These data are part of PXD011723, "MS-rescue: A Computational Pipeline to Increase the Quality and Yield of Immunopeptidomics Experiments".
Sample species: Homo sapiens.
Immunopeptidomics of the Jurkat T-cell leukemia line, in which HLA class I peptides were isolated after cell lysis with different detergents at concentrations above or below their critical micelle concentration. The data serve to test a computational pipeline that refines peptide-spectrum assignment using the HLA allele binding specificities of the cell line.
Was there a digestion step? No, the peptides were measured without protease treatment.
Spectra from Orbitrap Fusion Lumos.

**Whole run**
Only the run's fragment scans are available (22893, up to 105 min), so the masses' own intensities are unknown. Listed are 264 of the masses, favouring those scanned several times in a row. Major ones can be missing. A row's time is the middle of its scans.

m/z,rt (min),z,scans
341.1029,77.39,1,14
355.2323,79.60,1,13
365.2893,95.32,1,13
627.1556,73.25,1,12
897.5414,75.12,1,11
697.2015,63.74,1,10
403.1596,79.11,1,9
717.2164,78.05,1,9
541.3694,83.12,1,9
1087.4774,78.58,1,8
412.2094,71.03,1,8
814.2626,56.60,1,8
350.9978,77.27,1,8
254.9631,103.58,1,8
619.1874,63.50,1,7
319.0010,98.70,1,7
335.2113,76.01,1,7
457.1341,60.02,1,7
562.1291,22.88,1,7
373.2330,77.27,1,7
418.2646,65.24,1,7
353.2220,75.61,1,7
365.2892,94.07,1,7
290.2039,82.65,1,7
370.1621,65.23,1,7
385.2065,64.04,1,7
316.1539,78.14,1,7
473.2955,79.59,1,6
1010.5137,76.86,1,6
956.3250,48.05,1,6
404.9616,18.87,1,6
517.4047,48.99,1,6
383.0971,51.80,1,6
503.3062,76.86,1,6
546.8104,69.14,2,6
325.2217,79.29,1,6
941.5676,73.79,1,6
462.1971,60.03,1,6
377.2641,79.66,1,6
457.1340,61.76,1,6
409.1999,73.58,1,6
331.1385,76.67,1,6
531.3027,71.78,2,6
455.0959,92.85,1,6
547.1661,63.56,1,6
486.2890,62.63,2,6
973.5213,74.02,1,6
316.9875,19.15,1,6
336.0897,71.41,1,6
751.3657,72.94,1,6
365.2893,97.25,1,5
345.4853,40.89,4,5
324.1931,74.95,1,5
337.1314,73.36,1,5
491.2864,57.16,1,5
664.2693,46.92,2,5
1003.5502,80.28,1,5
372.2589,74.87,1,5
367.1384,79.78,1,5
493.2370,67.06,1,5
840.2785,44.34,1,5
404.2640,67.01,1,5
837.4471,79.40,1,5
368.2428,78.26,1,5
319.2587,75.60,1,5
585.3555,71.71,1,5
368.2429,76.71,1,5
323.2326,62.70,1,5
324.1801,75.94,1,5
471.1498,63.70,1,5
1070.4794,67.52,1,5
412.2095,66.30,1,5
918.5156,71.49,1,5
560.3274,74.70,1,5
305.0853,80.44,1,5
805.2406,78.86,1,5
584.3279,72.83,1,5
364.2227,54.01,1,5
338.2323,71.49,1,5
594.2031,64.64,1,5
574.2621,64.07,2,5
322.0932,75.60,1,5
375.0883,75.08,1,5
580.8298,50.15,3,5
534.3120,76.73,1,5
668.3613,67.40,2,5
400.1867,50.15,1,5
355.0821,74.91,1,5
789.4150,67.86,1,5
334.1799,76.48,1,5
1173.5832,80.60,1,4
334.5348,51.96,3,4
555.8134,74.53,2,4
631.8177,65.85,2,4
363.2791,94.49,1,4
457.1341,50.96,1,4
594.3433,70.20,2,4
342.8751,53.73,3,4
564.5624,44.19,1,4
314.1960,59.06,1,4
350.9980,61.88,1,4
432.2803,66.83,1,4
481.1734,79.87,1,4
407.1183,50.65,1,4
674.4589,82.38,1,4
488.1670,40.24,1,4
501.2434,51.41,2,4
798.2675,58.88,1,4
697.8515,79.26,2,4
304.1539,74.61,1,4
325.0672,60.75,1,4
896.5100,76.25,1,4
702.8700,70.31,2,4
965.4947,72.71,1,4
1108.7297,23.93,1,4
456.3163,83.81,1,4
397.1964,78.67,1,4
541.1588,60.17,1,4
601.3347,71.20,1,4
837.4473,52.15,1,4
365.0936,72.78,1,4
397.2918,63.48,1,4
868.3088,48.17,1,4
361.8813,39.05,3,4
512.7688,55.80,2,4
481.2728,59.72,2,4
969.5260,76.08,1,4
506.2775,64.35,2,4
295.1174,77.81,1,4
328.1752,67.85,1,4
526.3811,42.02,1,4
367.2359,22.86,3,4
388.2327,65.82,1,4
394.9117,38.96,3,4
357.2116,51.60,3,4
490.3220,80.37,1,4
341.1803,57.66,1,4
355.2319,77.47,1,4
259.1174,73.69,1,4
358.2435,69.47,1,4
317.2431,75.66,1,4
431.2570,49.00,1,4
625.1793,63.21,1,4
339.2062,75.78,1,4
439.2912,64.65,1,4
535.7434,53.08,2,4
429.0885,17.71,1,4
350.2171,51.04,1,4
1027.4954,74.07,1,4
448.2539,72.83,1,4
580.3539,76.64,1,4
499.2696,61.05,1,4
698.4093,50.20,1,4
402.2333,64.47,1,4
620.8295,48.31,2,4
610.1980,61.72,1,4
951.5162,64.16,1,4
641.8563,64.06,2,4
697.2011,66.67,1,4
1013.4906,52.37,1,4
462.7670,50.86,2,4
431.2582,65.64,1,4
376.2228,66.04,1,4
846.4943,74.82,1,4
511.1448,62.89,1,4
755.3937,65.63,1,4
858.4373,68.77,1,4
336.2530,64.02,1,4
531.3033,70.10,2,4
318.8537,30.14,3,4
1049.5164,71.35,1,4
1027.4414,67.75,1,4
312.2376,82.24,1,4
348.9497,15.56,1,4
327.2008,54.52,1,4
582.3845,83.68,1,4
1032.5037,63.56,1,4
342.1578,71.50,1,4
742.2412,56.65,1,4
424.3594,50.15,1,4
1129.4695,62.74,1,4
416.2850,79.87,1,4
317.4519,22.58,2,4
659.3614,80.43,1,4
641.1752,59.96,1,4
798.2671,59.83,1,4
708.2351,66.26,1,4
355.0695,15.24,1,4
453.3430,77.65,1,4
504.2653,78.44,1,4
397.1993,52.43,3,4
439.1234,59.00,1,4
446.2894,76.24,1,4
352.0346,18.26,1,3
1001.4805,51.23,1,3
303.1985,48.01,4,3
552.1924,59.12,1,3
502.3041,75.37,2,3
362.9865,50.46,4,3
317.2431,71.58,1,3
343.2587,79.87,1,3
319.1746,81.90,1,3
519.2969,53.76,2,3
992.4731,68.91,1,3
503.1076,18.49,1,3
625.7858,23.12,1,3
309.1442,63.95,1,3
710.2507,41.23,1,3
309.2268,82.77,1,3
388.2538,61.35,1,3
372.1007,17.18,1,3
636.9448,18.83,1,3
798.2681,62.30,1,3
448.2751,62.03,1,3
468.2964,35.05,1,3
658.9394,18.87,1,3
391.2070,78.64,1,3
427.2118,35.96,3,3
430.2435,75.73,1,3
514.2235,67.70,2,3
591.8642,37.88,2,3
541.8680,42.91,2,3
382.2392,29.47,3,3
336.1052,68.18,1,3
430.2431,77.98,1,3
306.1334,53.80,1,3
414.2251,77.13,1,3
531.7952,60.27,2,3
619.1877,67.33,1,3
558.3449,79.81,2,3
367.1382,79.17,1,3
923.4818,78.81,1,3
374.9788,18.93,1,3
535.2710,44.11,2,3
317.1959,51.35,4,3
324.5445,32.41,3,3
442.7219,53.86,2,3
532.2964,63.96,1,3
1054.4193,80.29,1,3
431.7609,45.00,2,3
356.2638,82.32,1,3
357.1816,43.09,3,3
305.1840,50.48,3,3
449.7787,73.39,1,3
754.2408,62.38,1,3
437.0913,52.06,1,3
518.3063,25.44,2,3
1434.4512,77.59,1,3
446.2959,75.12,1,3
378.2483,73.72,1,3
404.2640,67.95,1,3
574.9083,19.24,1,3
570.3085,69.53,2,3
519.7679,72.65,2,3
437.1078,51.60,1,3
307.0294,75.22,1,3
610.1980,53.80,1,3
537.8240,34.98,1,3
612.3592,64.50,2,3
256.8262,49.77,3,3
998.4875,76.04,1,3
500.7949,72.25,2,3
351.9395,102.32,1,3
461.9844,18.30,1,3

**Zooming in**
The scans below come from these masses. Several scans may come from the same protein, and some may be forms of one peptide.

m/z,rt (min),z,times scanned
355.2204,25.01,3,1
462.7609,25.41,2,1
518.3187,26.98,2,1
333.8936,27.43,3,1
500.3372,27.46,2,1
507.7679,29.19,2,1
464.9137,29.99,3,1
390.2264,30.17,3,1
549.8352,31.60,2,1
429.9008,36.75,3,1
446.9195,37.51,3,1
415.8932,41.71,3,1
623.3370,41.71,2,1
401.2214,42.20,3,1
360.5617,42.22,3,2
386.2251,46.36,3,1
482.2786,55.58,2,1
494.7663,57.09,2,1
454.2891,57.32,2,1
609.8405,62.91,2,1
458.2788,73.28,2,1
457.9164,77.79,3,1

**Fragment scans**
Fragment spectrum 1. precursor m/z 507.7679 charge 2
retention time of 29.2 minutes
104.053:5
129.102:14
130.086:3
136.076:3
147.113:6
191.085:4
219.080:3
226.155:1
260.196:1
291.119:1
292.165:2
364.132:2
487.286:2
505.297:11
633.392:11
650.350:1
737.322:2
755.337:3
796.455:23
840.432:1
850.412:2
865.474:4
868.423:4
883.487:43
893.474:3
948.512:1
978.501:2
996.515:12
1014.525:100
Possible identities:
* MSYKGSTLK (confident)
Protein: Folliculin-interacting protein 1 (FNIP1, Q8TF40) (or a close relative)
Fragment matches:
- imm. M, 104.05
- y1-H2O, 129.10
- y1-NH3, 130.09
- imm. Y, 136.08
- y1, 147.11
- a2, 191.09
- b2, 219.08
- y2, 260.20
- internal-YK, 292.17
- b3-H2O, 364.13
- y5-H2O, 487.29
- y5, 505.30
- y6, 633.39
- b7-H2O, 737.32
- b7, 755.34
- y7, 796.46
- a8, 840.43
- b8-H2O, 850.41
- y8-H2O, 865.47
- b8, 868.42
- y8, 883.49
- p, 1014.53

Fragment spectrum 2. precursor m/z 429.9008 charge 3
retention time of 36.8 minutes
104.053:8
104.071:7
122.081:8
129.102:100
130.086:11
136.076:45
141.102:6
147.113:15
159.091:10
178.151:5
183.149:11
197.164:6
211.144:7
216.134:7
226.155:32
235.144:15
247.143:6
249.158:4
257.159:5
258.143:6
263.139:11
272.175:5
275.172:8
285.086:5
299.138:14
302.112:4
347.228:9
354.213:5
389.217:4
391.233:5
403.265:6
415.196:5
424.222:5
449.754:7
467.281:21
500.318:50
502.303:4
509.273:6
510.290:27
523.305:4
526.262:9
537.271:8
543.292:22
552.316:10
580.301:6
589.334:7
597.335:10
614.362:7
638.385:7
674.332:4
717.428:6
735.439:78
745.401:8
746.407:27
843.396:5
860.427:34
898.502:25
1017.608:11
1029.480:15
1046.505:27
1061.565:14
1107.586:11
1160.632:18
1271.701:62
Possible identities:
* KLWDMNPKQK (confident)
Protein: E3 ubiquitin-protein ligase TTC3 (TTC3, P53804)
Fragment matches:
- imm. M, 104.05
- y1-H2O, 129.10
- y1-NH3, 130.09
- y1, 147.11
- imm. W, 159.09
- y2-H2O, 257.16
- y2-NH3, 258.14
- y2, 275.17
- internal-PKQ, 354.21
- y3, 403.27
- internal-LWD, 415.20
- p-NH3 3+, 424.22
- y4, 500.32
- b4-NH3, 526.26
- b4, 543.29
- y9 2+, 580.30
- y5-NH3, 597.34
- y5, 614.36
- b5, 674.33
- y6, 745.40
- y7-NH3, 843.40
- y7, 860.43
- y8-NH3, 1029.48
- y8, 1046.51
Probable co-eluting peptide: KVYYPKYLSK, 3+, precursor 430.25. Ions: y3 347.23, b3 391.23, y4 510.29, y5 638.39, y6 735.44, y7 898.50, y8 1061.57, y9 1160.63

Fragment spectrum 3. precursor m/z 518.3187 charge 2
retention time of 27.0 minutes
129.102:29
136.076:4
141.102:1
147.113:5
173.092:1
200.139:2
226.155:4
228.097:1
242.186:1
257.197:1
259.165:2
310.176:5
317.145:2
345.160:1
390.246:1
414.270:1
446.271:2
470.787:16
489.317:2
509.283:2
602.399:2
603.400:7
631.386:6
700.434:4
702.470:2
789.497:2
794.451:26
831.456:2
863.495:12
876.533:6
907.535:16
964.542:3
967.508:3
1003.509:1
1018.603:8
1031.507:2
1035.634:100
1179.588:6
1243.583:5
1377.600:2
Possible identities:
* KLYGKALSR (fairly confident)
Protein: Zinc finger protein 491 (ZNF491, Q8N8L2)
Fragment matches:
- imm. Y, 136.08
- b2, 242.19
- y4, 446.27
- y6, 631.39
- y7, 794.45
- y8, 907.54
- p, 1035.63

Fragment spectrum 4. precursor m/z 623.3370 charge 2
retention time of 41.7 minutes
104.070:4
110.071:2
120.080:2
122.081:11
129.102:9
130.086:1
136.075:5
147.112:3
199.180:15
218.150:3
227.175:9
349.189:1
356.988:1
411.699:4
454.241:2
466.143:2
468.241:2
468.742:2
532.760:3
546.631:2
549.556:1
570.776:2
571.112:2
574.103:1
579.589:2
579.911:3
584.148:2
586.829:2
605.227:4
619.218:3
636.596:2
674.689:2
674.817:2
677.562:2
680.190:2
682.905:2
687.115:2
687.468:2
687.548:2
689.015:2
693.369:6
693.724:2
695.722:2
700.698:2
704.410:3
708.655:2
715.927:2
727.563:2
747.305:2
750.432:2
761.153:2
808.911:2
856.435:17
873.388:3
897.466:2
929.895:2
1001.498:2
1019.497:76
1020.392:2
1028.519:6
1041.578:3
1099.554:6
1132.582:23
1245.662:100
Possible identities:
* LLYYSRTMAK (confident)
Protein: Small integral membrane protein 26 (SMIM26, A0A096LP01)
Fragment matches:
- y1-H2O, 129.10
- y1-NH3, 130.09
- imm. Y, 136.08
- y1, 147.11
- a2, 199.18
- y2, 218.15
- b2, 227.18
- y3, 349.19
- y6, 693.37
- y7, 856.44
- y8, 1019.50
- b8, 1028.52
- b9, 1099.55
- y9, 1132.58
- p, 1245.66

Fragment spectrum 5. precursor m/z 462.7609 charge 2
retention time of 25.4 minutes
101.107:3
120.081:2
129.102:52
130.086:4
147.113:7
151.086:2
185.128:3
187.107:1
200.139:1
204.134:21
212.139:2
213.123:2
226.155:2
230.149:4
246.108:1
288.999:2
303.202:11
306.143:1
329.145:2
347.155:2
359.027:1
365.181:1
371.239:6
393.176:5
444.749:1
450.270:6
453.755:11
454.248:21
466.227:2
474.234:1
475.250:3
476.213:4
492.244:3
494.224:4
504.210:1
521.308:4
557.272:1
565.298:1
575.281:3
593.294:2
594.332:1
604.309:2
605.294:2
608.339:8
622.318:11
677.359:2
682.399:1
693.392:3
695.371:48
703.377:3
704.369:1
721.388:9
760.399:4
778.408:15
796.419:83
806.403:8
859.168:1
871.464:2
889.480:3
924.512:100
Possible identities:
* KTSSAFVGK (confident)
Protein: 26S proteasome non-ATPase regulatory subunit 1 (PSMD1, Q99460)
Fragment matches:
- a1, 101.11
- imm. F, 120.08
- y1-H2O, 129.10
- y1-NH3, 130.09
- y1, 147.11
- y2-NH3, 187.11
- y2, 204.13
- b2-H2O, 212.14
- b2-NH3, 213.12
- b2, 230.15
- internal-SSA, 246.11
- y3, 303.20
- internal-SAF, 306.14
- internal-TSSA, 347.16
- internal-SSAF, 393.18
- y4, 450.27
- p-H2O 2+, 453.76
- p-NH3 2+, 454.25
- b5, 475.25
- y5, 521.31
- b6-H2O, 604.31
- b6-NH3, 605.29
- y6, 608.34
- b6, 622.32
- y7-H2O, 677.36
- a7, 693.39
- y7, 695.37
- b7-H2O, 703.38
- b7, 721.39
- b8-H2O, 760.40
- b8, 778.41
- y8, 796.42
- p, 924.51

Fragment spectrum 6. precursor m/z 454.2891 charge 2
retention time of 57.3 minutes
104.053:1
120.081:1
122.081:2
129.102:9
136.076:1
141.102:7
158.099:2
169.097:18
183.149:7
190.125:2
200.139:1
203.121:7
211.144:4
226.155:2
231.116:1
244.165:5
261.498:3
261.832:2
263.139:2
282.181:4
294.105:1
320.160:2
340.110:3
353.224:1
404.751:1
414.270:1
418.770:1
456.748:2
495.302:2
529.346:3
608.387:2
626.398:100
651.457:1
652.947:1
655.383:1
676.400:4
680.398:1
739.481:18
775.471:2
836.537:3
Possible identities:
* APLPGRAIL (fairly confident)
Protein: Disco-interacting protein 2 homolog B (DIP2B, Q9P265)
Fragment matches:
- a2, 141.10
- b2, 169.10
- internal-PL-CO, 183.15
- internal-PL, 211.14
- b3, 282.18
- y8 2+, 418.77
- internal-PGRAI, 495.30
- y5, 529.35
- y6, 626.40
- y7, 739.48
- y8, 836.54

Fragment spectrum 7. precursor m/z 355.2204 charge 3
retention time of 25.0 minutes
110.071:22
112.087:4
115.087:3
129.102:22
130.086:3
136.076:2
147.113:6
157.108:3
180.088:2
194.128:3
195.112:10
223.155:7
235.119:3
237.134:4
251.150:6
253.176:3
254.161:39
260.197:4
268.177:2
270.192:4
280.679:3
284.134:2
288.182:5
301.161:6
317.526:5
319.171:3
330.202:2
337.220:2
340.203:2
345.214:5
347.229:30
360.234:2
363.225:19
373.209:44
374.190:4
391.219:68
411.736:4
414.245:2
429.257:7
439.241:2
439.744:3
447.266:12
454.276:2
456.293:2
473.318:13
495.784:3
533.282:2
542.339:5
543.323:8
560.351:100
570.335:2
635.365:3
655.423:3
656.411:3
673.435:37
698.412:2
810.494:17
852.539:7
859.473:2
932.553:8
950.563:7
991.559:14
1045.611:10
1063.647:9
Possible identities:
* RPHLSGRKL (confident)
Protein: Calcium/calmodulin-dependent protein kinase kinase 2 (CAMKK2, Q96RR4)
Fragment matches:
- imm. H, 110.07
- imm. R-NH3, 112.09
- internal-HL-CO, 223.16
- internal-PH, 235.12
- b2-NH3, 237.13
- internal-HL, 251.15
- b2, 254.16
- y2, 260.20
- y5 2+, 280.68
- internal-SGR, 301.16
- y6 2+, 337.22
- a3, 363.23
- b3-H2O, 373.21
- b3-NH3, 374.19
- b3, 391.22
- internal-LSGR, 414.25
- internal-SGRK, 429.26
- y8 2+, 454.28
- y4-NH3, 456.29
- y4, 473.32
- y5-H2O, 542.34
- y5-NH3, 543.32
- y5, 560.35
- y6-H2O, 655.42
- y6-NH3, 656.41
- y6, 673.44
- y7, 810.49
- b8, 932.55
- p, 1063.65

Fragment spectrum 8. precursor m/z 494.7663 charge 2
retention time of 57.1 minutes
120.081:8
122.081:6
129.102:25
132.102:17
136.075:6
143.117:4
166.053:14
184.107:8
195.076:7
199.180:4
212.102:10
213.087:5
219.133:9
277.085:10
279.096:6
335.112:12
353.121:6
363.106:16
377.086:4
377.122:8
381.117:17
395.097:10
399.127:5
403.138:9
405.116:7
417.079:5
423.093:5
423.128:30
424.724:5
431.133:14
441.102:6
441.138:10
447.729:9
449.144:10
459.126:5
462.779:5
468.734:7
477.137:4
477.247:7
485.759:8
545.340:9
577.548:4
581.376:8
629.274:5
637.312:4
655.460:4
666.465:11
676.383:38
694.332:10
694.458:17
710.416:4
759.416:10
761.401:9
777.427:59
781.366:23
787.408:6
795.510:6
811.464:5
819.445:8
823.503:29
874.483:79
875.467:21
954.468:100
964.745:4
Possible identities:
* NPTMRLGSL (confident)
Protein: Protein kinase C eta type (PRKCH, P24723)
Fragment matches:
- y1, 132.10
- a2, 184.11
- b2-NH3, 195.08
- b2, 212.10
- y2, 219.13
- p-H2O 2+, 485.76
- y5, 545.34
- y6, 676.38
- y7-H2O, 759.42
- y7, 777.43
- y8, 874.48

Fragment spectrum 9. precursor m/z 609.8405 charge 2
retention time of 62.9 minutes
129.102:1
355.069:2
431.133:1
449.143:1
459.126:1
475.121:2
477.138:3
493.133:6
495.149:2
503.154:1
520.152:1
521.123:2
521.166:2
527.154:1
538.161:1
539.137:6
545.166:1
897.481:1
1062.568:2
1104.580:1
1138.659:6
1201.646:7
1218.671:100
Possible identities:
* RLFEWVVNR (doubtful)
Protein: Unconventional myosin-Ig (MYO1G, B0I1T2), if the peptide is right
Fragment matches:
- y8, 1062.57
- p, 1218.67

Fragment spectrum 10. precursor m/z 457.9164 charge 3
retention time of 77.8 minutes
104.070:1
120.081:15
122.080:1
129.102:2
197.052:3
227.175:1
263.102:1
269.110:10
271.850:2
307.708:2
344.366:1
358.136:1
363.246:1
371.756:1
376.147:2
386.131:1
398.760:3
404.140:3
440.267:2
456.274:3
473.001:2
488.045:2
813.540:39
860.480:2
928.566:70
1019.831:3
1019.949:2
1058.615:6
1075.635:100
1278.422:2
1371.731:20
Possible identities: none found

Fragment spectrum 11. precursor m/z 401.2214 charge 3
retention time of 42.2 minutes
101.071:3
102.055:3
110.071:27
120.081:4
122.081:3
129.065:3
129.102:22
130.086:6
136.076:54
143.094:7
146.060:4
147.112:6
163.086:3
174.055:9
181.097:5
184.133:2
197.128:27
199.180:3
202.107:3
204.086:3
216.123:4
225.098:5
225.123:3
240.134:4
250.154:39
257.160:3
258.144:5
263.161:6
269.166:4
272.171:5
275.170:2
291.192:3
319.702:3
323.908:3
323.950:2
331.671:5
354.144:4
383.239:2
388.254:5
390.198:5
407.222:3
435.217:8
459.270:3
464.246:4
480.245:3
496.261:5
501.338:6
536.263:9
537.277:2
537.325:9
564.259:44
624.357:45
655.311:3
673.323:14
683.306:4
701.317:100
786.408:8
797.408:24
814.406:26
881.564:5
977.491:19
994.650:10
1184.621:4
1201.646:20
Possible identities:
* RMFEHLLQK (confident)
Protein: FHF complex subunit HOOK interacting protein 2A (FHIP2A, Q5W0V3)
Fragment matches:
- imm. Q, 101.07
- imm. E, 102.06
- imm. H, 110.07
- imm. F, 120.08
- y1-H2O, 129.10
- y1-NH3, 130.09
- y1, 147.11
- y2-H2O, 257.16
- y2-NH3, 258.14
- y2, 275.17
- y5 2+, 319.70
- y3, 388.25
- a3, 407.22
- b3, 435.22
- b7 2+, 464.25
- y4, 501.34
- a4, 536.26
- b4, 564.26
- a5, 673.32
- b5-H2O, 683.31
- b5, 701.32
- a6, 786.41
- b6, 814.41
- p, 1201.65

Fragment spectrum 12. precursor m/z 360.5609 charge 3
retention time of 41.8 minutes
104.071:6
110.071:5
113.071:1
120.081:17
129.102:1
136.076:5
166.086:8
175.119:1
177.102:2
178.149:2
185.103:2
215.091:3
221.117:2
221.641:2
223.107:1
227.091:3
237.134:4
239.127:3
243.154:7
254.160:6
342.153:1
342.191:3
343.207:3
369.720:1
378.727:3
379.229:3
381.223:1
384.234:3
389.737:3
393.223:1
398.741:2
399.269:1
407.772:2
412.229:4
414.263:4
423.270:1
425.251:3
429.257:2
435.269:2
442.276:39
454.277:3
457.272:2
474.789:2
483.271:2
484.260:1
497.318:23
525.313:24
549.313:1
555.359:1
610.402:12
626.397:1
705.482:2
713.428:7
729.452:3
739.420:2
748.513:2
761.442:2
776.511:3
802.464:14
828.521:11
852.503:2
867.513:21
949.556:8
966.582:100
Possible identities:
* LPRSALPRAV (confident)
Protein: DNA polymerase subunit gamma-1 (POLG, P54098)
Fragment matches:
- b3-H2O 2+, 175.12
- y4 2+, 221.64
- internal-PR, 254.16
- internal-PRSA, 412.23
- y4-NH3, 425.25
- y8 2+, 435.27
- y4, 442.28
- b4, 454.28
- y9-H2O 2+, 474.79
- a5, 497.32
- b5, 525.31
- y5, 555.36
- y6, 626.40
- y7, 713.43
- y8-NH3, 852.50
- y9-NH3, 949.56
- y9, 966.58

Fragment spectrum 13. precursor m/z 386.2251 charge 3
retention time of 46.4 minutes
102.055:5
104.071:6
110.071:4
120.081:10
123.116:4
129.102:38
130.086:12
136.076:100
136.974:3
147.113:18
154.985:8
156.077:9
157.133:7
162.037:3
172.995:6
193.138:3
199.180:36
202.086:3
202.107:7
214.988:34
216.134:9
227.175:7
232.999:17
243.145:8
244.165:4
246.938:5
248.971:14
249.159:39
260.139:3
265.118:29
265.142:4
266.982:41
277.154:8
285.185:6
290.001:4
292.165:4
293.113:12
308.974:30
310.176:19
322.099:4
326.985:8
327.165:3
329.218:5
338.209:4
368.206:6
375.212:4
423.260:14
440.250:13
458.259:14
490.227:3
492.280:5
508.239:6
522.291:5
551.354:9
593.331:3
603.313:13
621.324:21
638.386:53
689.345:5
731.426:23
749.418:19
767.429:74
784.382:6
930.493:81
Possible identities:
* LLYESKLYK (confident)
Protein: Casein kinase I isoform alpha (CSNK1A1, P48729)
Fragment matches:
- imm. E, 102.06
- y1-H2O, 129.10
- y1-NH3, 130.09
- imm. Y, 136.08
- y1, 147.11
- a2, 199.18
- internal-SK, 216.13
- b2, 227.18
- internal-LY-CO, 249.16
- internal-YE-CO, 265.12
- internal-LY, 277.15
- y2-H2O, 292.17
- internal-YE, 293.11
- y2, 310.18
- internal-SKL, 329.22
- y6-H2O 2+, 375.21
- y3, 423.26
- internal-ESKL, 458.26
- internal-SKLY, 492.28
- internal-YESK, 508.24
- y8 2+, 522.29
- y4, 551.35
- y5, 638.39
- y6-H2O, 749.42
- y6, 767.43
- y7, 930.49

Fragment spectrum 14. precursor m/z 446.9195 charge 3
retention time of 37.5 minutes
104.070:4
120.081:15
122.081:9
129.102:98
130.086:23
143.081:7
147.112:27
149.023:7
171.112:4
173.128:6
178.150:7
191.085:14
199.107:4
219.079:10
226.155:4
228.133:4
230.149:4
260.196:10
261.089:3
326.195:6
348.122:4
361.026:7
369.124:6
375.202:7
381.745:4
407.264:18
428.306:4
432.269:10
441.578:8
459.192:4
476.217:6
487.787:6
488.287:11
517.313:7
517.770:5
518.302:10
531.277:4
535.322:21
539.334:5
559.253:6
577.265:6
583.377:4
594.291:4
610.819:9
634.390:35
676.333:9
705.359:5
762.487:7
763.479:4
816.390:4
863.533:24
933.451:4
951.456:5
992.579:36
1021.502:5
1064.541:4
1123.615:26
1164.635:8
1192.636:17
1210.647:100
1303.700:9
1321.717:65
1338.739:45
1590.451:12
Possible identities:
* KSMETKVQFLK (confident)
Protein: Chitinase-3-like protein 2 (CHI3L2, Q15782)
Fragment matches:
- imm. F, 120.08
- y1-H2O, 129.10
- y1-NH3, 130.09
- y1, 147.11
- internal-SM-CO, 191.09
- b2-NH3, 199.11
- internal-SM, 219.08
- internal-VQ, 228.13
- internal-TK, 230.15
- y2, 260.20
- internal-ME, 261.09
- internal-SME, 348.12
- internal-VQF, 375.20
- y6 2+, 381.75
- y3, 407.26
- y7 2+, 432.27
- b4-NH3, 459.19
- b4, 476.22
- y8-H2O 2+, 487.79
- internal-VQFL, 488.29
- y4-H2O, 517.31
- b9-H2O 2+, 531.28
- y4, 535.32
- b5-H2O, 559.25
- b5, 577.27
- y5, 634.39
- b6, 705.36
- y6, 762.49
- y7, 863.53
- y8, 992.58
- y9, 1123.62
- a10, 1164.64
- b10, 1192.64
- y10, 1210.65
- p, 1338.74

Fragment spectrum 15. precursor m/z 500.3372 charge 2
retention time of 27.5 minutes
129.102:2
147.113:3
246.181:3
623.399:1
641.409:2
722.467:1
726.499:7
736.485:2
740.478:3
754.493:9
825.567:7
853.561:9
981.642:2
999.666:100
Possible identities:
* RVKGVTIVK (fairly confident)
Protein: YEATS domain-containing protein 4 (YEATS4, O95619)
Fragment matches:
- y1-H2O, 129.10
- y1, 147.11
- y2, 246.18
- b6-H2O, 623.40
- b6, 641.41
- a7, 726.50
- b7-H2O, 736.49
- b7, 754.49
- a8, 825.57
- b8, 853.56
- p, 999.67

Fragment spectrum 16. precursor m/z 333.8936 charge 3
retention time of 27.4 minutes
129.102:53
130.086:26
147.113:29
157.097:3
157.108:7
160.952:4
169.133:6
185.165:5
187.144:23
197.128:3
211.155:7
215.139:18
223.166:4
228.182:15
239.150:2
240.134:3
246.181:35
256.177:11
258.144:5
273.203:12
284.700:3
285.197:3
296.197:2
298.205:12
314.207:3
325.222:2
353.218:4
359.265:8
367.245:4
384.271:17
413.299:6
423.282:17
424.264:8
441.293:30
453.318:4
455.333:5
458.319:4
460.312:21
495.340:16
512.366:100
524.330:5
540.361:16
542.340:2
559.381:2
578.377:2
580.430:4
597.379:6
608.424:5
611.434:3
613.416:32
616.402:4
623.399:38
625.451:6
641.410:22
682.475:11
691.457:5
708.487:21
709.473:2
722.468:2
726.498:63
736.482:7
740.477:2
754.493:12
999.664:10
The same neutral mass as scan 15, at another charge and at about the same time. Recurring here: that scan's b6, b7, y1 and y2.
Possible identities:
* RVKGVTIVK (confident)
Protein: YEATS domain-containing protein 4 (YEATS4, O95619)
Fragment matches:
- y1-H2O, 129.10
- y1-NH3, 130.09
- y1, 147.11
- internal-GV, 157.10
- internal-TI-CO, 187.14
- internal-TI-H2O, 197.13
- internal-TI, 215.14
- a2, 228.18
- b2-NH3, 239.15
- internal-GVT-H2O, 240.13
- y2, 246.18
- b2, 256.18
- internal-GVT, 258.14
- internal-VTI-H2O, 296.20
- internal-VTI, 314.21
- y3, 359.27
- b3-NH3, 367.25
- b3, 384.27
- a4, 413.30
- b4-H2O, 423.28
- b4-NH3, 424.26
- b4, 441.29
- y4, 460.31
- a5, 512.37
- b5, 540.36
- y5, 559.38
- a6, 613.42
- y6, 616.40
- b6-H2O, 623.40
- b6, 641.41
- a7, 726.50
- b7-H2O, 736.48
- b7, 754.49
- p, 999.66

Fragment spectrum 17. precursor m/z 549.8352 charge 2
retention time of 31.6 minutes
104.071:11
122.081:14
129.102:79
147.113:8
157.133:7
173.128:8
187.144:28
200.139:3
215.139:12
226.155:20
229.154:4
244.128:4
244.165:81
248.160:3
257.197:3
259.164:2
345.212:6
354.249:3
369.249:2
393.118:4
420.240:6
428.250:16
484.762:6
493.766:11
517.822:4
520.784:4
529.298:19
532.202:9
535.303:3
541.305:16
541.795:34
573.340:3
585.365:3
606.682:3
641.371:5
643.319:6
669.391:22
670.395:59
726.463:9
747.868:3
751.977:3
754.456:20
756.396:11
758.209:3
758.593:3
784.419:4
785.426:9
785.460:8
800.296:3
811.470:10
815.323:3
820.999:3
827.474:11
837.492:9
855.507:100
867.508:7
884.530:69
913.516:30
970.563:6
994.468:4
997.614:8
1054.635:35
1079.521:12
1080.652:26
Possible identities:
* TIVNRGITPK (confident)
Protein: Calcium-independent phospholipase A2-gamma (PNPLA8, Q9NP80)
Fragment matches:
- y1-H2O, 129.10
- y1, 147.11
- a2, 187.14
- b2, 215.14
- y2-H2O, 226.16
- y2, 244.17
- y3, 345.21
- b4, 428.25
- b6, 641.37
- a7, 726.46
- b7, 754.46
- y7, 785.46
- b8-H2O, 837.49
- b8, 855.51
- y8-NH3, 867.51
- y8, 884.53
- y9, 997.61

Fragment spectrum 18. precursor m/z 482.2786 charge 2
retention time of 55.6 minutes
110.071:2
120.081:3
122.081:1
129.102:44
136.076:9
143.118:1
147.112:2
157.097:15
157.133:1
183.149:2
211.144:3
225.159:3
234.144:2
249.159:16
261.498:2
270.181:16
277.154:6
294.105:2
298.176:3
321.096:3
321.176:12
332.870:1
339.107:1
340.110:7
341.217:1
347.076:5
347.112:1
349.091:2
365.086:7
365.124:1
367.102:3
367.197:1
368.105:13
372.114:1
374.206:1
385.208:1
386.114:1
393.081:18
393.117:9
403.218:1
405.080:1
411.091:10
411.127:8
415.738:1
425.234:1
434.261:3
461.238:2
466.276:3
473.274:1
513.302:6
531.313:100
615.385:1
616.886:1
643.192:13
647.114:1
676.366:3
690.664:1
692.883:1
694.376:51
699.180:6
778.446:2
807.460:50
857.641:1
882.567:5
Possible identities:
* GVLYPLSSK (confident)
Protein: S-geranylgeranyl-glutathione receptor P2RY8 (P2RY8, Q86VZ1)
Fragment matches:
- a2, 129.10
- imm. Y, 136.08
- y1, 147.11
- b2, 157.10
- internal-PL-CO, 183.15
- internal-PL, 211.14
- y2, 234.14
- internal-LY-CO, 249.16
- b3, 270.18
- internal-LY, 277.15
- internal-PLS, 298.18
- y3, 321.18
- internal-LYP, 374.21
- internal-PLSS, 385.21
- y4, 434.26
- internal-YPLS, 461.24
- p-H2O 2+, 473.27
- y5-H2O, 513.30
- y5, 531.31
- y6-H2O, 676.37
- y6, 694.38
- y7, 807.46

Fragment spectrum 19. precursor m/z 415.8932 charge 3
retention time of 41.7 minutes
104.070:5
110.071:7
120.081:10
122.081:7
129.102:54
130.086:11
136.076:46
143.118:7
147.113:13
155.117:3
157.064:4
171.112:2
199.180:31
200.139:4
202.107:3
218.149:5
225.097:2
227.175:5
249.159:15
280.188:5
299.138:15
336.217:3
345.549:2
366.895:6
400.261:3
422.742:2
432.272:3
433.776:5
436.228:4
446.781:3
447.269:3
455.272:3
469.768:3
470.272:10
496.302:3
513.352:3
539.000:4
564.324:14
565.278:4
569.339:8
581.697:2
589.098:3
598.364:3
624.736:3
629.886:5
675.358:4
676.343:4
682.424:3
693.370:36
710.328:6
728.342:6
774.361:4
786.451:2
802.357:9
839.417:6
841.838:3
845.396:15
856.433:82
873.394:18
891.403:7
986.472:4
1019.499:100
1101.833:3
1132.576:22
The same neutral mass as scan 4, in a different charge state and at about the same time. The peaks in common include scan 4's b2, y1, y2, y6, y7, y8 and y9.
Possible identities:
* LLYYSRTMAK (confident)
Protein: Small integral membrane protein 26 (SMIM26, A0A096LP01)
Fragment matches:
- y1-H2O, 129.10
- y1-NH3, 130.09
- imm. Y, 136.08
- y1, 147.11
- a2, 199.18
- y2-H2O, 200.14
- y2, 218.15
- b2, 227.18
- y6-H2O, 675.36
- y6-NH3, 676.34
- y6, 693.37
- y7, 856.43
- y8, 1019.50
- y9, 1132.58

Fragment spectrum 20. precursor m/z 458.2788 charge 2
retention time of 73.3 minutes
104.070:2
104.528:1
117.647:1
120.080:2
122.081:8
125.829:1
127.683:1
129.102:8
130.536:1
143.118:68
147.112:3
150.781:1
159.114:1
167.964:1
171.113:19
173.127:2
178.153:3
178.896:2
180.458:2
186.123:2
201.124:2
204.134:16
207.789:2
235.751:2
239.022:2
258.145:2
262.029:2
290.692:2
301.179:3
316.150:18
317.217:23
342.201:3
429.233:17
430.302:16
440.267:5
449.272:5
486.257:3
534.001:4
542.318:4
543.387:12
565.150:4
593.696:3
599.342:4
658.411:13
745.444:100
Possible identities:
* GLSDIILGK (confident)
Protein: Epidermal growth factor receptor substrate 15-like 1 (EPS15L1, Q9UBC2)
Fragment matches:
- y1-H2O, 129.10
- a2, 143.12
- y1, 147.11
- b2, 171.11
- internal-LS-CO, 173.13
- y2-H2O, 186.12
- internal-LS, 201.12
- y2, 204.13
- b3, 258.15
- internal-LSD, 316.15
- y3, 317.22
- internal-DII, 342.20
- internal-LSDI, 429.23
- y4, 430.30
- p-H2O 2+, 449.27
- b5, 486.26
- y5, 543.39
- b6, 599.34
- y6, 658.41
- y7, 745.44

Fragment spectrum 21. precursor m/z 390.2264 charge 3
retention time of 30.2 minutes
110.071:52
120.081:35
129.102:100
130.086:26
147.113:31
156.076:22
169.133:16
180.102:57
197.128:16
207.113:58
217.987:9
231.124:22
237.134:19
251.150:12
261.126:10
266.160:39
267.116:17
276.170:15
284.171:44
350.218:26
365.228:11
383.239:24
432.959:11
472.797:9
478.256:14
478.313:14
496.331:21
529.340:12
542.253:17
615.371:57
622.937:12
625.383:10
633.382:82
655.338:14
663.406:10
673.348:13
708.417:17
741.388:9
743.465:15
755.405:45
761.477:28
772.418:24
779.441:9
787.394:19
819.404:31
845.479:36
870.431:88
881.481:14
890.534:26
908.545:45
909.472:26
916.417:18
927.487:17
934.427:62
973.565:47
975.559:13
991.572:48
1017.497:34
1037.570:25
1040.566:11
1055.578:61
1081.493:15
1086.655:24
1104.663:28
Possible identities:
* LM(ox)FKHLVHK (confident)
Protein: Ribonucleoside-diphosphate reductase subunit M2 (RRM2, P31350)
Fragment matches:
- imm. H, 110.07
- imm. F, 120.08
- y1-H2O, 129.10
- y1-NH3, 130.09
- y1, 147.11
- b2-CH4SO, 197.13
- b2, 261.13
- y2-H2O, 266.16
- y2, 284.17
- internal-HLV, 350.22
- y3-H2O, 365.23
- y3, 383.24
- y4-H2O, 478.31
- y5, 633.38
- b5-H2O, 655.34
- b5, 673.35
- y6, 761.48
- y7, 908.55
- y8, 1055.58

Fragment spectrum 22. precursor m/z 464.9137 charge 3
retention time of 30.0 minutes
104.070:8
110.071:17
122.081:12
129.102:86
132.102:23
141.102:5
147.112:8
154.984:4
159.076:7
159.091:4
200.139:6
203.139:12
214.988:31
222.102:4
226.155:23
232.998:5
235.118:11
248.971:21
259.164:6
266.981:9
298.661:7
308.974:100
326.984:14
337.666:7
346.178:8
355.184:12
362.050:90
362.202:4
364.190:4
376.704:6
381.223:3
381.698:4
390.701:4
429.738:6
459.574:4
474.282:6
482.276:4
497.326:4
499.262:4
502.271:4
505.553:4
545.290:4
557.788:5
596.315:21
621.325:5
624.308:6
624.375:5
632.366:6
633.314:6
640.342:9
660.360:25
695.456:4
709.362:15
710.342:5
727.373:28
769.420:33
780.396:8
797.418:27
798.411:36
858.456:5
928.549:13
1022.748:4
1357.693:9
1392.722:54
Possible identities:
* RVFAWHPHTNK (fairly confident)
Protein: Aladin (AAAS, Q9NRG9)
Fragment matches:
- imm. H, 110.07
- y1-H2O, 129.10
- y1, 147.11
- imm. W, 159.09
- y5 2+, 298.66
- y3, 362.20
- b6-NH3 2+, 390.70
- b4, 474.28
- y4, 499.26
- b9-H2O 2+, 557.79
- y5, 596.32
- a5, 632.37
- b5, 660.36
- a6, 769.42
- b6-NH3, 780.40
- b6, 797.42
- p, 1392.72

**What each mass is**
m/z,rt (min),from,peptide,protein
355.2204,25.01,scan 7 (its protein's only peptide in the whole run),RPHLSGRKL,CAMKK2 (rests on one peptide)
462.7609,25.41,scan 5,KTSSAFVGK,PSMD1
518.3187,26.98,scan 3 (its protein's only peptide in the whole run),KLYGKALSR,ZNF491 (rests on one peptide)
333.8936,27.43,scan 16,RVKGVTIVK,YEATS4
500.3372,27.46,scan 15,RVKGVTIVK,YEATS4
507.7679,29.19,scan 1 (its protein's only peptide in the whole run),MSYKGSTLK,FNIP1 (or a close relative) (rests on one peptide)
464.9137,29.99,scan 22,RVFAWHPHTNK,AAAS
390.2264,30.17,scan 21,LM(ox)FKHLVHK,RRM2
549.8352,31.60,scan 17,TIVNRGITPK,PNPLA8
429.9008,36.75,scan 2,KLWDMNPKQK,TTC3
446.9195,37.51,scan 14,KSMETKVQFLK,CHI3L2
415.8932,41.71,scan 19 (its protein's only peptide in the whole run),LLYYSRTMAK,SMIM26 (rests on one peptide)
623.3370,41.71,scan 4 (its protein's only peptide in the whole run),LLYYSRTMAK,SMIM26 (rests on one peptide)
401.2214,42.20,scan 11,RMFEHLLQK,FHIP2A
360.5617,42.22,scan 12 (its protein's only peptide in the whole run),LPRSALPRAV,POLG (rests on one peptide)
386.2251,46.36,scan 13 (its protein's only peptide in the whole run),LLYESKLYK,CSNK1A1 (rests on one peptide)
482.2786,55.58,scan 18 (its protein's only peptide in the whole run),GVLYPLSSK,P2RY8 (rests on one peptide)
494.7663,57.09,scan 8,NPTMRLGSL,PRKCH
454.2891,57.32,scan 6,APLPGRAIL,DIP2B
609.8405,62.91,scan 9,RLFEWVVNR (only a guess),"MYO1G, if the peptide is right"
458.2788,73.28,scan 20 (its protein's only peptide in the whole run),GLSDIILGK,EPS15L1 (rests on one peptide)
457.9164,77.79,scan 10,no label,-